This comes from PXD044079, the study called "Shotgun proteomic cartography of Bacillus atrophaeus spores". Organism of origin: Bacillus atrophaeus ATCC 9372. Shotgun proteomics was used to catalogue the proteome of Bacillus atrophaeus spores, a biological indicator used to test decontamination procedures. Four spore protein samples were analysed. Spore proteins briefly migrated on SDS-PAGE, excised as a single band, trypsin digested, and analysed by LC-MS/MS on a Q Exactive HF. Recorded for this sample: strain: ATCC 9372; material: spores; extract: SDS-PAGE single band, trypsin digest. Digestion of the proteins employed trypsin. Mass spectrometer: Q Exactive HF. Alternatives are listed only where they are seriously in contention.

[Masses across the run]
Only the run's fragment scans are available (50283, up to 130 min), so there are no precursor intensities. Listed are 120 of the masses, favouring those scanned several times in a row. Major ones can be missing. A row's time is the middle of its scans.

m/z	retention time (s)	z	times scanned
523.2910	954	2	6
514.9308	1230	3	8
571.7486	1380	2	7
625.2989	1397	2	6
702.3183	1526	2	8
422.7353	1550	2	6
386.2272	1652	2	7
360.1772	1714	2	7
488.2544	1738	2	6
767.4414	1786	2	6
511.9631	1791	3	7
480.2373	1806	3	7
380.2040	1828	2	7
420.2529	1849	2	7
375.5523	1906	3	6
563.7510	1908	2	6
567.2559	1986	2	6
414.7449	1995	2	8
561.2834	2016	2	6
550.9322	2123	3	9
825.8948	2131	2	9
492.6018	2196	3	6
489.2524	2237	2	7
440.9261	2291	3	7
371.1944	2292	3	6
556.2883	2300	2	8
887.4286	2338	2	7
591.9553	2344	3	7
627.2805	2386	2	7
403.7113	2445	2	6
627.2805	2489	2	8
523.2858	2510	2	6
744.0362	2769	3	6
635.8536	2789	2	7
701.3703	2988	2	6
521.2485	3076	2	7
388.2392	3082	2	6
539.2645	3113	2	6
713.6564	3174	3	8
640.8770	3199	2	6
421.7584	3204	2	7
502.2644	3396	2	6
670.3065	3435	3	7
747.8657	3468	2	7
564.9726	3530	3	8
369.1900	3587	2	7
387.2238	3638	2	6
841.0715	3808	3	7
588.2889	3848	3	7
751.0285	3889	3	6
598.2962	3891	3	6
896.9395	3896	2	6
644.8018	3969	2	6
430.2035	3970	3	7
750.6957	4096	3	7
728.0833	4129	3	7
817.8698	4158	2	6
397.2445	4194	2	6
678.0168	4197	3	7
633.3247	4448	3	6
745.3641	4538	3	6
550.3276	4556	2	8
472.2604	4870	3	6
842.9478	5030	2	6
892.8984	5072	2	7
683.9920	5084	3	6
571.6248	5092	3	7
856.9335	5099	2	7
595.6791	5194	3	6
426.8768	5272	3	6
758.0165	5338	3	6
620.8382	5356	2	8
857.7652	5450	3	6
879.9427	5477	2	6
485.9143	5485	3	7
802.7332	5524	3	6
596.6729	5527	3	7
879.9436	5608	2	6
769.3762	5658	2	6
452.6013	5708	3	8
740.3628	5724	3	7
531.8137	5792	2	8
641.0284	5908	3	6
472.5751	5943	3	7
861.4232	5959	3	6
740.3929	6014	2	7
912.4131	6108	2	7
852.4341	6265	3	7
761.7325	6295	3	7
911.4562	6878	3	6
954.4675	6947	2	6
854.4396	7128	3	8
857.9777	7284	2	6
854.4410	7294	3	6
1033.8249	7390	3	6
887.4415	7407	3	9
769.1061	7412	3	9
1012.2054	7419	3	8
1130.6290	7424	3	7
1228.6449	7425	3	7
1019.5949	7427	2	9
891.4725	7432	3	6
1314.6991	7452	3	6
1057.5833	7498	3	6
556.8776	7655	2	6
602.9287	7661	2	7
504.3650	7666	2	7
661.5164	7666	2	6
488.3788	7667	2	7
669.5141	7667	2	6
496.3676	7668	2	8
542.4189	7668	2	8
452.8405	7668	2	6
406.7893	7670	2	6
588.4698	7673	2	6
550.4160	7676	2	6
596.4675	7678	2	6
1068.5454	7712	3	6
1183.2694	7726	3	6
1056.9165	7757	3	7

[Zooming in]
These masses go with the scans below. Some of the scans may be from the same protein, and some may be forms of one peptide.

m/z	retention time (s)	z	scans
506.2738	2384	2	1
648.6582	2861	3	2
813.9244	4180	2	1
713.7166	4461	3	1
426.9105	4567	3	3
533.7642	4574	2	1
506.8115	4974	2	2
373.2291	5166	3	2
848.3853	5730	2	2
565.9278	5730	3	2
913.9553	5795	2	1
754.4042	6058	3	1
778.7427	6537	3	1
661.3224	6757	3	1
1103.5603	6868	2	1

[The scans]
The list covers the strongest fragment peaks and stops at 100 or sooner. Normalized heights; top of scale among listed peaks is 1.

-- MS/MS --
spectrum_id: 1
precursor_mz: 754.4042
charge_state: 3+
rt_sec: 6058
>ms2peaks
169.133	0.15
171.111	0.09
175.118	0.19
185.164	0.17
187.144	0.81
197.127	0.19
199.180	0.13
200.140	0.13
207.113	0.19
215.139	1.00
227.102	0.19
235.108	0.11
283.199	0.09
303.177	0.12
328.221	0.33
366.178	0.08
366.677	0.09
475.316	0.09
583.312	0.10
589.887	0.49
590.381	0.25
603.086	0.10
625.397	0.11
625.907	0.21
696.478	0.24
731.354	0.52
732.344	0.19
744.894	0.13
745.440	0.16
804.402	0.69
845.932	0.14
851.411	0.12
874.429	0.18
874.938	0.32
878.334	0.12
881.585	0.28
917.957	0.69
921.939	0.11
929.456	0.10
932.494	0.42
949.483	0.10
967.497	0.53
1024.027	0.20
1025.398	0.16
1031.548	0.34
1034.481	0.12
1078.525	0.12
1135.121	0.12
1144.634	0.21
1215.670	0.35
Interpretation: TLLVSGSDC(+57.02)IALVKPQFEAGR
Confidence: 99%
Marked peaks:
- y1, 175.118
- a2, 187.144
- b2-18, 197.127
- b2, 215.139
- y3, 303.177
- b3, 328.221
- y13^2, 744.894
- y7, 804.402
- y15^2, 845.932
- y16^2, 874.429
- y16^2 13C, 874.938
- y17^2, 917.957
- y8, 932.494
- y18^2, 967.497
- y19^2, 1024.027
- y9, 1031.548
- y10, 1144.634
- y11, 1215.670

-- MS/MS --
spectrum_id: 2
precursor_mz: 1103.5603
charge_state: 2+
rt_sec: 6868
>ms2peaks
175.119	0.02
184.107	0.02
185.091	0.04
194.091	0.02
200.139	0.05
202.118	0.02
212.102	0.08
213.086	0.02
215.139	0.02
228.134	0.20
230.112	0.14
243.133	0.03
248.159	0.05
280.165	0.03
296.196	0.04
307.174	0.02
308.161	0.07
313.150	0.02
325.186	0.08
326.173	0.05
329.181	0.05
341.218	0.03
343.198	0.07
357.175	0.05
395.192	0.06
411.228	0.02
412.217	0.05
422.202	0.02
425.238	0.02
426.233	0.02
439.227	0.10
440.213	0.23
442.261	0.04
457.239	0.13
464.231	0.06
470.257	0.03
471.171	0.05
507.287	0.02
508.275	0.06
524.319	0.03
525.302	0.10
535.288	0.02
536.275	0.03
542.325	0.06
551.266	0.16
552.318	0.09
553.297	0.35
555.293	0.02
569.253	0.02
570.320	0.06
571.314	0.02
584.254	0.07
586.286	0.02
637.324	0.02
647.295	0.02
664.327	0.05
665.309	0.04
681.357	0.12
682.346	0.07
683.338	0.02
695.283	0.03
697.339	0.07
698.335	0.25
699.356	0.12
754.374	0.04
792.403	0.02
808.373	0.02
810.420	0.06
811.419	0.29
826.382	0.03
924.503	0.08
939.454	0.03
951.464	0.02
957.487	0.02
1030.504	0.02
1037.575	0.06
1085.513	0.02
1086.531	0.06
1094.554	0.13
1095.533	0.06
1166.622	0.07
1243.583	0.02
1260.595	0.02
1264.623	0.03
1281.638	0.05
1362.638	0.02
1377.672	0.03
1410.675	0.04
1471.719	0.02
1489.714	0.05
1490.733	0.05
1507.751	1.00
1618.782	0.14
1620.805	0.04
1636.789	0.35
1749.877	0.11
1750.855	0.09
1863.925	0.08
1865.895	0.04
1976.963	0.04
Interpretation: QTLNIEPEDELILFSSETK
Confidence: 99%
Marked peaks:
- int(LN-28), 200.139
- a2, 202.118
- b2-18, 212.102
- b2-17, 213.086
- int(TL), 215.139
- int(LN), 228.134
- b2, 230.112
- int(IE), 243.133
- y2, 248.159
- b3-18, 325.186
- b3-17, 326.173
- int(TLN), 329.181
- int(LNI), 341.218
- b3, 343.198
- int(NIE), 357.175
- b4-18, 439.227
- b4-17, 440.213
- int(TLNI), 442.261
- b4, 457.239
- y4, 464.231
- int(LNIE), 470.257
- int(EPED), 471.171
- a5, 542.325
- y5, 551.266
- b5-18, 552.318
- b5-17, 553.297
- b5, 570.320
- int(PEDEL), 584.254
- b6-18, 681.357
- b6-17, 682.346
- y12-17^2, 697.339
- y6, 698.335
- b6, 699.356
- y13^2, 754.374
- y7, 811.419
- y8, 924.503
- y9, 1037.575
- parent-18^2, 1094.554
- y10, 1166.622
- b11-18, 1264.623
- y11, 1281.638
- b12-18, 1377.672
- y12, 1410.675
- y13-18, 1489.714
- y13-17, 1490.733
- y13, 1507.751
- y14-18, 1618.782
- y14, 1636.789
- y15, 1749.877
- y16, 1863.925

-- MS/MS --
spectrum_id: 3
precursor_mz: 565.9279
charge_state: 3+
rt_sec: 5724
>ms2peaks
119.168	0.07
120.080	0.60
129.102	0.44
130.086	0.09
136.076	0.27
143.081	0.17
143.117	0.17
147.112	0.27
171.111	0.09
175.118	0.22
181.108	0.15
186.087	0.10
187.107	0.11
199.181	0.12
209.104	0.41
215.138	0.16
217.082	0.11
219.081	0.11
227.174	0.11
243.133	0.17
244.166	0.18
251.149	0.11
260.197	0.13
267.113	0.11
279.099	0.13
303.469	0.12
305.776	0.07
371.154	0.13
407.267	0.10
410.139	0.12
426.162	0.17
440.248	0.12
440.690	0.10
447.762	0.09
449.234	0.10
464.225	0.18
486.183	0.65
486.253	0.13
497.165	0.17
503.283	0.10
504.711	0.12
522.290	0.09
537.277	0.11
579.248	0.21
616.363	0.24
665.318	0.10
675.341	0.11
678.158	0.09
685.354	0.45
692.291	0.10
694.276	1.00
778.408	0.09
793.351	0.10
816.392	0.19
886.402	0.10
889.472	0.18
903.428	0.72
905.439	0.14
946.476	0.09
Interpretation: HAPSADDVSMYDFLK
Confidence: 99%
Marked peaks:
- F immonium, 120.080
- y1-18, 129.102
- y1-17, 130.086
- Y immonium, 136.076
- y1, 147.112
- a2, 181.108
- int(VS), 187.107
- b2, 209.104
- int(SM), 219.081
- y2, 260.197
- int(YD), 279.099
- int(PSAD), 371.154
- y3, 407.267
- int(MYD), 410.139
- int(YDF), 426.162
- b9^2, 440.690
- b5, 464.225
- int(PSADD), 486.183
- y4, 522.290
- b6, 579.248
- y5, 685.354
- b7, 694.276
- b8, 793.351
- y6, 816.392
- y7-17, 886.402
- y7, 903.428

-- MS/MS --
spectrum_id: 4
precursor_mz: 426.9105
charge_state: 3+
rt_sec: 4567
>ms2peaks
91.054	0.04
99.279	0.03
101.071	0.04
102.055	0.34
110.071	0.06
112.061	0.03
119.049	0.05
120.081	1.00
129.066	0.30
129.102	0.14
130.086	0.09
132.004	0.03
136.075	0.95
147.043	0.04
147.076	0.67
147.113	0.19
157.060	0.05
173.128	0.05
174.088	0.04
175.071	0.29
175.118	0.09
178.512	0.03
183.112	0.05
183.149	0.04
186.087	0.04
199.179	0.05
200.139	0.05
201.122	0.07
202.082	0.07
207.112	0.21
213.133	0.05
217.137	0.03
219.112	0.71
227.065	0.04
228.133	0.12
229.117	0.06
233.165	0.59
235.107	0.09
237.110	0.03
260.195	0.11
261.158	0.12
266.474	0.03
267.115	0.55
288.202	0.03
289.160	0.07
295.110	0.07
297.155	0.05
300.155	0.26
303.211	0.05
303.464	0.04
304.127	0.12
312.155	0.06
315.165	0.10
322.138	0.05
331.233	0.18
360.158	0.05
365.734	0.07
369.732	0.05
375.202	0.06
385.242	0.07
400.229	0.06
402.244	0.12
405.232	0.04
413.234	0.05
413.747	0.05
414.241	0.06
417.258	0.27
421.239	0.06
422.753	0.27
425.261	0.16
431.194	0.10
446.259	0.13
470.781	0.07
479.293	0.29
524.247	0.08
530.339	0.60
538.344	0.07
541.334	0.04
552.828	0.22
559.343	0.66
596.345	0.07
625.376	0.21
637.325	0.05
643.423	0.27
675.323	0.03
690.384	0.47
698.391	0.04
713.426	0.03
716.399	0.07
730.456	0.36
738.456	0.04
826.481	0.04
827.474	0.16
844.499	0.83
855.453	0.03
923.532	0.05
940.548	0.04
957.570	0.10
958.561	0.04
Interpretation: SSFINSLINRK
Confidence: 99%
Marked peaks:
- F immonium, 120.081
- y1-18, 129.102
- y1-17, 130.086
- a2, 147.076
- y1, 147.113
- b2-18, 157.060
- int(SL-28), 173.128
- int(NS-28), 174.088
- b2, 175.071
- int(SL-18), 183.112
- int(IN-28), 200.139
- int(SL), 201.122
- int(NS), 202.082
- int(SF-28), 207.112
- int(IN), 228.133
- int(FI-28), 233.165
- int(SF), 235.107
- int(FI), 261.158
- int(INS-18), 297.155
- y2, 303.211
- b3-18, 304.127
- int(INS), 315.165
- b3, 322.138
- y6^2, 365.734
- int(FIN), 375.202
- y3-17, 400.229
- y7-18^2, 413.747
- y7-17^2, 414.241
- y3, 417.258
- parent-17^3, 421.239
- y7^2, 422.753
- y8-17^2, 470.781
- y8^2, 479.293
- y4, 530.339
- y9^2, 552.828
- y10^2, 596.345
- y5, 643.423
- y6-17, 713.426
- y6, 730.456
- y7-18, 826.481
- y7-17, 827.474
- y7, 844.499
- y8-17, 940.548
- y8, 957.570

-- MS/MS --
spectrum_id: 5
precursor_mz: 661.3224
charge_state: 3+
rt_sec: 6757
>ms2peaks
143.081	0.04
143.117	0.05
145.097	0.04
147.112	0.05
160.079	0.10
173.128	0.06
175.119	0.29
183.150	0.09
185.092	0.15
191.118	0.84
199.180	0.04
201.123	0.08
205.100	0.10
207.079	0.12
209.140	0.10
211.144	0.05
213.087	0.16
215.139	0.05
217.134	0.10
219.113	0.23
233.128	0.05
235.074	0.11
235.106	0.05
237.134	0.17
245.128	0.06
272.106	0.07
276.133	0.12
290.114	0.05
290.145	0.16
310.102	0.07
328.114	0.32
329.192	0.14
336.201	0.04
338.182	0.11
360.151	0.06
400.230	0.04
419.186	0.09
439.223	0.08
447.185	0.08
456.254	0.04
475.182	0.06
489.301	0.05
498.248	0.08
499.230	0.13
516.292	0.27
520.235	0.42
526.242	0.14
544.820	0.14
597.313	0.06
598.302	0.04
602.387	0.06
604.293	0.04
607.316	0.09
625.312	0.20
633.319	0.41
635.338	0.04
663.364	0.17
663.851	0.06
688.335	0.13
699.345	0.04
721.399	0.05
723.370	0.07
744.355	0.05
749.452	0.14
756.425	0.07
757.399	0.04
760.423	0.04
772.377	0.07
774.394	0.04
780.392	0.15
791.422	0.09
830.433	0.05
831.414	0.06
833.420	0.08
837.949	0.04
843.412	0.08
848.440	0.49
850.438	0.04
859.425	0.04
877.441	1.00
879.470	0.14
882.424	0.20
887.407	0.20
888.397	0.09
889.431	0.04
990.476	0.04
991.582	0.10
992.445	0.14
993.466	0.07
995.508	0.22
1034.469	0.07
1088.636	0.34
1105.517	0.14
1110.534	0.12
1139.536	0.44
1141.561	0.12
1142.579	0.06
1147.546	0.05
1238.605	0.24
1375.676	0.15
Interpretation: AFGMTVHVFDPFLTEDR
Confidence: 99%
Marked peaks:
- int(TV-28), 173.128
- y1, 175.119
- int(DP-28), 185.092
- a2, 191.118
- int(TV), 201.123
- int(VH-28), 209.140
- int(DP), 213.087
- int(LT), 215.139
- int(PF-28), 217.134
- b2, 219.113
- int(VH), 237.134
- int(PF), 245.128
- int(GMT-18), 272.106
- b3, 276.133
- int(GMT), 290.114
- y2, 290.145
- int(VHV), 336.201
- int(TVH), 338.182
- y3, 419.186
- y7^2, 439.223
- int(HVFD), 499.230
- y4, 520.235
- y5, 633.319
- y11^2, 688.335
- b7, 744.355
- y6, 780.392
- b8, 843.412
- y7-18, 859.425
- y7, 877.441
- y15^2, 882.424
- b9, 990.476
- b10, 1105.517
- y9, 1139.536
- y10, 1238.605
- y11, 1375.676
Looks chimeric with: M(+15.99)SPLEFLATGLK/2 at m/z 661.85, with y1 147.112, b2 235.074, y5 489.301, y6 602.387, y7 749.452, y9 991.582, y10 1088.636

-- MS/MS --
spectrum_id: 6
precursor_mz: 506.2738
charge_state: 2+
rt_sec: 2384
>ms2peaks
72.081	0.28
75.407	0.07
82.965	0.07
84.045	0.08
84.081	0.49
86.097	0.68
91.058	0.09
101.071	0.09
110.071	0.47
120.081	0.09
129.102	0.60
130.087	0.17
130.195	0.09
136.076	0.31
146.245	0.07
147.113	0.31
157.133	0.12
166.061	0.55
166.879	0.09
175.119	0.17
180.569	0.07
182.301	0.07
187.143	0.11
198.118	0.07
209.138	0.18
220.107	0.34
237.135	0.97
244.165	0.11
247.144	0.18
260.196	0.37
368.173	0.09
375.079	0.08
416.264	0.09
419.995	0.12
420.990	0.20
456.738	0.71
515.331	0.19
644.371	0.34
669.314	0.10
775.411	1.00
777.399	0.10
Interpretation: VHMEVLQR
Confidence: 99%
Marked peaks:
- V immonium, 72.081
- E-18 immonium, 84.045
- L/I immonium, 86.097
- Q immonium, 101.071
- H immonium, 110.071
- y1, 175.119
- a2, 209.138
- b2, 237.135
- b3, 368.173
- y3, 416.264
- y7^2, 456.738
- y4, 515.331
- y5, 644.371
- y6, 775.411

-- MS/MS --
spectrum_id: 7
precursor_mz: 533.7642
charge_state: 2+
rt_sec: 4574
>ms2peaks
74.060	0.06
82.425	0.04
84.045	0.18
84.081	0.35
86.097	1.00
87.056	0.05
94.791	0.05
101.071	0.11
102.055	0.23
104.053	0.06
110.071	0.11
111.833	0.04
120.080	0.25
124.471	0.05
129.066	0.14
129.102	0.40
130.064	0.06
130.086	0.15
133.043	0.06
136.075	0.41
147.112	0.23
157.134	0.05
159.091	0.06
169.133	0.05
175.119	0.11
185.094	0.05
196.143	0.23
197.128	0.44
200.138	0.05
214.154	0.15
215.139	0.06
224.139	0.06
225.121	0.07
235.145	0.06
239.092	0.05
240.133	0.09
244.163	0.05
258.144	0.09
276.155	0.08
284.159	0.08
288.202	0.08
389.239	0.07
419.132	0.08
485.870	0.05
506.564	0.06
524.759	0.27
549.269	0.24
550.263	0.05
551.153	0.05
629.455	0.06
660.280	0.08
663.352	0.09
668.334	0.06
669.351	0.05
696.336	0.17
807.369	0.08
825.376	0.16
Interpretation: QIEFC(+57.02)LEK
Confidence: 99%
Marked peaks:
- E-18 immonium, 84.045
- K-17 immonium, 84.081
- L/I immonium, 86.097
- a1, 101.071
- E immonium, 102.055
- F immonium, 120.080
- y1-18, 129.102
- y1-17, 130.086
- C(cam) immonium, 133.043
- y1, 147.112
- a2, 214.154
- b2-18, 224.139
- b2-17, 225.121
- y2-18, 258.144
- y2, 276.155
- y3, 389.239
- parent-18^2, 524.759
- y4, 549.269
- b5-18, 660.280
- y5, 696.336
- y6-18, 807.369
- y6, 825.376

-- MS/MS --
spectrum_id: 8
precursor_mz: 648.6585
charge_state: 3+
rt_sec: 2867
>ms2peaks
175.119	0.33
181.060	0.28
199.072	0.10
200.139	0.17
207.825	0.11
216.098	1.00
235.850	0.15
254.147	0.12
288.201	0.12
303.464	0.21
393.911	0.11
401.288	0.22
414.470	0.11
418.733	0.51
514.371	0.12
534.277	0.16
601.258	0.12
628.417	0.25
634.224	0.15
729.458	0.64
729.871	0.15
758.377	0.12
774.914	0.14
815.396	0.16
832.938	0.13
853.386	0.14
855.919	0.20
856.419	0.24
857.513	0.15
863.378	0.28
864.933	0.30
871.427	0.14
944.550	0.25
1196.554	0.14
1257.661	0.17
Interpretation: unidentified

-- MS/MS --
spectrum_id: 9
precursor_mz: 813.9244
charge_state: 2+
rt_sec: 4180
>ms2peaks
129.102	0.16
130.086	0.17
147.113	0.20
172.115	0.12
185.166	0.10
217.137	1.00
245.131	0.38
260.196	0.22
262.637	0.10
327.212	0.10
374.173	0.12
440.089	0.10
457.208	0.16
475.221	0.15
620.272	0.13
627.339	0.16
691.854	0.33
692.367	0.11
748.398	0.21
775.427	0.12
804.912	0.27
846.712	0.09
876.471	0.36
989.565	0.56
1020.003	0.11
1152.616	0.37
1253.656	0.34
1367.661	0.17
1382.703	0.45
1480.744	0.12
Interpretation: MIETYITTREELK
Confidence: 99%
Marked peaks:
- y1-18, 129.102
- y1-17, 130.086
- y1, 147.113
- a2, 217.137
- b2, 245.131
- y2, 260.196
- b3, 374.173
- b4-18, 457.208
- b4, 475.221
- b5-18, 620.272
- y10^2, 627.339
- y11^2, 691.854
- y12^2, 748.398
- y6, 775.427
- parent-18^2, 804.912
- y7, 876.471
- y8, 989.565
- y9, 1152.616
- y10, 1253.656
- b11, 1367.661
- y11, 1382.703
- b12, 1480.744

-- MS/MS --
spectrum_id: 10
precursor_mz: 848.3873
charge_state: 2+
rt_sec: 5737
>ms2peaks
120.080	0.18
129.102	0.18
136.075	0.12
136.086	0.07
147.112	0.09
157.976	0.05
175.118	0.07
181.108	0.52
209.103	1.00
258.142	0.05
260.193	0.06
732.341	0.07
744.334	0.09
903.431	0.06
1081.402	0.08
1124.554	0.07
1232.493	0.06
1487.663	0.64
The same neutral mass as scan 3, at another charge and at about the same time. The peaks in common include scan 3's b2, y1, y2 and y7.
Interpretation: HAPSADDVSMYDFLK
Confidence: 90%
Marked peaks:
- F immonium, 120.080
- y1-18, 129.102
- Y immonium, 136.075
- y1, 147.112
- a2, 181.108
- b2, 209.103
- y2, 260.193
- y13^2, 744.334
- y7, 903.431
- y13, 1487.663

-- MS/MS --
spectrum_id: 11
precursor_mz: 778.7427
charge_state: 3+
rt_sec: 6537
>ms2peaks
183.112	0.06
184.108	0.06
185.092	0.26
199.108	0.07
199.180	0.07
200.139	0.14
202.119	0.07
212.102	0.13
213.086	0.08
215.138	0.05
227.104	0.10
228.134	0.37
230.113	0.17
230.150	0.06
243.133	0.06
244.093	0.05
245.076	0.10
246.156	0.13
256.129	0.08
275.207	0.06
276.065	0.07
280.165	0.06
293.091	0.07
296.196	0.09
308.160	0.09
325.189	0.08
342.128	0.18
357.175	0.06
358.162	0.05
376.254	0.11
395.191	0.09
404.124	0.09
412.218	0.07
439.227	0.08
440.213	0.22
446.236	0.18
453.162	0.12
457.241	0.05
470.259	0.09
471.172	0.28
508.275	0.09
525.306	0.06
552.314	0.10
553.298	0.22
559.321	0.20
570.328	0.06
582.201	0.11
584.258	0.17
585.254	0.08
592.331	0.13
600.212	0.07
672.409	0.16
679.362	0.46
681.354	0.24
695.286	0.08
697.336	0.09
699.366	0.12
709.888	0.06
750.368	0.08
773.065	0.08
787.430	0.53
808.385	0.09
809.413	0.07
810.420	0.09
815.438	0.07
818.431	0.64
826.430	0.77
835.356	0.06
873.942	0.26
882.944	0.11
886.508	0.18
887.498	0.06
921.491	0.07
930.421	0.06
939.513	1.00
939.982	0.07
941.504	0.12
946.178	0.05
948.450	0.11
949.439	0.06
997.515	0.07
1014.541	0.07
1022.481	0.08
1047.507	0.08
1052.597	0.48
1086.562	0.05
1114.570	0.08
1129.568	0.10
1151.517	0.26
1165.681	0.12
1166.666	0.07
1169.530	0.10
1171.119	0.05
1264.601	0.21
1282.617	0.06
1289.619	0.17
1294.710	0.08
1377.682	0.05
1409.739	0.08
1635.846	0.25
Compared with scan 2, the neutral mass is about 128.10 Da heavier. The peaks in common include that scan's b2, b4, b5 and b6. Shifted by that mass: scan 2's y2 to 376.254 (y3 here), y4 to 592.331 (y5 here), y5 to 679.362 (y6 here), y6 to 826.430 (y7 here), y7 to 939.513 (y8 here).
Interpretation: QTLNIEPEDELILFSSETKK
Confidence: 99%
Marked peaks:
- int(EP-28), 199.108
- int(LN-28), 200.139
- a2, 202.119
- b2-18, 212.102
- b2-17, 213.086
- int(TL), 215.138
- int(EP), 227.104
- int(LN), 228.134
- b2, 230.113
- int(TK), 230.150
- int(IE), 243.133
- int(ED), 245.076
- y2, 275.207
- b3-18, 325.189
- int(PED), 342.128
- int(NIE), 357.175
- int(DEL), 358.162
- y3, 376.254
- b4-18, 439.227
- b4-17, 440.213
- b4, 457.241
- y8^2, 470.259
- int(EPED), 471.172
- b5-18, 552.314
- b5-17, 553.298
- b5, 570.328
- int(PEDEL), 584.258
- y5, 592.331
- y6, 679.362
- b6-18, 681.354
- int(PEDELI), 697.336
- b6, 699.366
- parent-17^3, 773.065
- y14^2, 818.431
- y7, 826.430
- y15-18^2, 873.942
- y15^2, 882.944
- y8, 939.513
- b9-18, 1022.481
- y9, 1052.597
- b10-18, 1151.517
- y10, 1165.681
- b10, 1169.530
- b11-18, 1264.601
- b11, 1282.617
- b12-18, 1377.682
- y12, 1409.739
- y14, 1635.846
Looks chimeric with: FEGGTQTNIVC(+57.02)DQVDILAEAR/3 at m/z 779.38, with y2 246.156, y4 446.236, y5 559.321, y7 787.430, b8 835.356, b10 1047.507, y11 1289.619

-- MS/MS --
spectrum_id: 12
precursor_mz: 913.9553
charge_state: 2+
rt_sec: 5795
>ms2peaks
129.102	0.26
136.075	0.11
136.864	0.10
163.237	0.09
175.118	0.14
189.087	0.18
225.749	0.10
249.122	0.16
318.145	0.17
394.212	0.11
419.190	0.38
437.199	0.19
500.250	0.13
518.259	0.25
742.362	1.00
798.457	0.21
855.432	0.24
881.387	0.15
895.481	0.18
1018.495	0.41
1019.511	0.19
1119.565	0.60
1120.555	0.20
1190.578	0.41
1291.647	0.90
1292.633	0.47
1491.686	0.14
Interpretation: STFTVTATYIPHFGER
Confidence: 99%
Marked peaks:
- Y immonium, 136.075
- y1, 175.118
- b2, 189.087
- int(TF), 249.122
- b3-18, 318.145
- b4-18, 419.190
- b4, 437.199
- b5-18, 518.259
- y6, 742.362
- y7, 855.432
- y8, 1018.495
- y9, 1119.565
- y10, 1190.578
- y11, 1291.647

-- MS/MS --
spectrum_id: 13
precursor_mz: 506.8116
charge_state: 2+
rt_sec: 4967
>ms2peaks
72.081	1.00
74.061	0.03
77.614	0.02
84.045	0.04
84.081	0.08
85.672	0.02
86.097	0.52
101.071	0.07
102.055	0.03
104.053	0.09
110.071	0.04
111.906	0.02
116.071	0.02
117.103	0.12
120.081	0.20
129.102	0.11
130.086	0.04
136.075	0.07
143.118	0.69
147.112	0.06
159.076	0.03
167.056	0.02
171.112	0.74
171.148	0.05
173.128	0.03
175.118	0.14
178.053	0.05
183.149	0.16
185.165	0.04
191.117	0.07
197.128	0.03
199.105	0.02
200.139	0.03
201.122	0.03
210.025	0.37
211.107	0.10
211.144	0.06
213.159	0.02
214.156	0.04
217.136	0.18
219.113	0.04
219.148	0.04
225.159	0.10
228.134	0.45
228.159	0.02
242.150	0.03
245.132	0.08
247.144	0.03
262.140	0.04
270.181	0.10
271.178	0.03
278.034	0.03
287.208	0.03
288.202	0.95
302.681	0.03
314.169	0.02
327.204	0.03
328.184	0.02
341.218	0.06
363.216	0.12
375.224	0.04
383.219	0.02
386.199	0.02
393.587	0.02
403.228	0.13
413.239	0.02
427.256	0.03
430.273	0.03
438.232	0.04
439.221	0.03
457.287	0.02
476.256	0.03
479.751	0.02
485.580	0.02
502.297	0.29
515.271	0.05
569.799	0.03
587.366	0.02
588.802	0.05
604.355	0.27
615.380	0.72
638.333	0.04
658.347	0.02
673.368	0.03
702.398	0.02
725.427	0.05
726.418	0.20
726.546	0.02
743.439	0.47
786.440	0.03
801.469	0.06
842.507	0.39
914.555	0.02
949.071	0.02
Interpretation: AVVQIVDLR
Confidence: 99%
Marked peaks:
- V immonium, 72.081
- Q-17 immonium, 84.045
- L/I immonium, 86.097
- Q immonium, 101.071
- a2, 143.118
- b2, 171.112
- y1, 175.118
- int(IV-28), 185.165
- int(VQ-28), 200.139
- int(IV), 213.159
- int(QI-28), 214.156
- int(VQ), 228.134
- int(QI), 242.150
- b3, 270.181
- y2-17, 271.178
- y2, 288.202
- int(VVQ), 327.204
- int(IVD), 328.184
- int(VQI), 341.218
- y6-18^2, 363.216
- y3-17, 386.199
- y3, 403.228
- y4, 502.297
- y5, 615.380
- y6-17, 726.418
- y6, 743.439
- y7, 842.507

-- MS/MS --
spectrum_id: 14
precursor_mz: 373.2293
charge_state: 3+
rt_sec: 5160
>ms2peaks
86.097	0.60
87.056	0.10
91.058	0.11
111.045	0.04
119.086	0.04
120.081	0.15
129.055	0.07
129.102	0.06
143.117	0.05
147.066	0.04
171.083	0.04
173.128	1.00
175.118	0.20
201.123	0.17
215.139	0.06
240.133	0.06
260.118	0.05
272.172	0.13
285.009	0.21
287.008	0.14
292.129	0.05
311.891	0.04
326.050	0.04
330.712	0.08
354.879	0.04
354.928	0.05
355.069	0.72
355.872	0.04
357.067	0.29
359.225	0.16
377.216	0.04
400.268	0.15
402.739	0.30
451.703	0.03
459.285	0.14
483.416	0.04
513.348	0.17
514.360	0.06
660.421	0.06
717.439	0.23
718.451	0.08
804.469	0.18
Interpretation: SLLSGFLKPR
Confidence: 99%
Marked peaks:
- L/I immonium, 86.097
- F immonium, 120.081
- a2, 173.128
- y1, 175.118
- b2, 201.123
- y2, 272.172
- int(SGF), 292.129
- y5^2, 330.712
- y6^2, 359.225
- y3, 400.268
- y7^2, 402.739
- y8^2, 459.285
- y4, 513.348
- y5, 660.421
- y6, 717.439
- y7, 804.469

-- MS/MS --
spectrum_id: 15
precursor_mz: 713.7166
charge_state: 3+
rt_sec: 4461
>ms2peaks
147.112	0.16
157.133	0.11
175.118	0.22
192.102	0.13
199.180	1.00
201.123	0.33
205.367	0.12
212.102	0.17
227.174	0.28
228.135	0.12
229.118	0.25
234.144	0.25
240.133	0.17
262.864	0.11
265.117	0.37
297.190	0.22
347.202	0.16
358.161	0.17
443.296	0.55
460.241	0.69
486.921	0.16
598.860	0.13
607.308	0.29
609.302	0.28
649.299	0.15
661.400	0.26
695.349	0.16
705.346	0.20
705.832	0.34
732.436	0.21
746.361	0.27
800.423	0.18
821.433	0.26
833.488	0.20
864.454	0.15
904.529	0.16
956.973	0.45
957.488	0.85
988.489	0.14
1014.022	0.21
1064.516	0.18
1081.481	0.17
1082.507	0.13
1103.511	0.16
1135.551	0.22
Interpretation: IIADSIEKSDYATAFAPAKK
Confidence: 90%
Marked peaks:
- y1, 147.112
- a2, 199.180
- b2, 227.174
- int(APA), 240.133
- int(PAK), 297.190
- y4, 443.296
- b11-18^2, 609.302
- y6, 661.400
- b13-18^2, 695.349
- y7, 732.436
- y8, 833.488
- y9, 904.529

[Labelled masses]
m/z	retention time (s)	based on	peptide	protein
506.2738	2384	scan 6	VHMEVLQR	Methyltransferase with RNA binding domain (A0ABM5LYP9)
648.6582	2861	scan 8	unknown	-
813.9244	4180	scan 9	MIETYITTREELK	engB
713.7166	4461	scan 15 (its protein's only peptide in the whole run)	IIADSIEKSDYATAFAPAKK	DUF4352 domain-containing protein (A0ABM5M2H8) (rests on one peptide)
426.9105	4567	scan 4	SSFINSLINRK	engB
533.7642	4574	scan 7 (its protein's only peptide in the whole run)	QIEFC(+57.02)LEK	nth (rests on one peptide)
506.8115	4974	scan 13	AVVQIVDLR	engB
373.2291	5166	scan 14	SLLSGFLKPR	D-3-phosphoglycerate dehydrogenase (A0ABM5LY76)
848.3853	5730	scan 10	HAPSADDVSMYDFLK	engB
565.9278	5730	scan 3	HAPSADDVSMYDFLK	engB
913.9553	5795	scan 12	STFTVTATYIPHFGER	D-3-phosphoglycerate dehydrogenase (A0ABM5LY76)
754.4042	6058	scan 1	TLLVSGSDC(+57.02)IALVKPQFEAGR	Methyltransferase with RNA binding domain (A0ABM5LYP9)
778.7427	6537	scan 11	QTLNIEPEDELILFSSETKK	engB
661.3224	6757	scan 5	AFGMTVHVFDPFLTEDR	D-3-phosphoglycerate dehydrogenase (A0ABM5LY76)
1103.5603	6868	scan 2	QTLNIEPEDELILFSSETK	engB

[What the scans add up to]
- Scans 1 and 6: 2 peptides of Methyltransferase with RNA binding domain (BATR1942_10440, A0ABM5LYP9). These scans cover residues 170-190 and 204-211 of its 281 residues.
- Scans 2, 3, 4, 9, 10, 11 and 13: 6 peptides of Probable GTP-binding protein EngB (engB, A0ABM5LZG4). These scans cover residues 37-47, 95-131 and 161-180 of its 195 residues.
- Scans 5, 12 and 14: 3 peptides of D-3-phosphoglycerate dehydrogenase (BATR1942_09415, A0ABM5LY76). These scans cover residues 159-175, 366-375 and 420-435 of its 525 residues.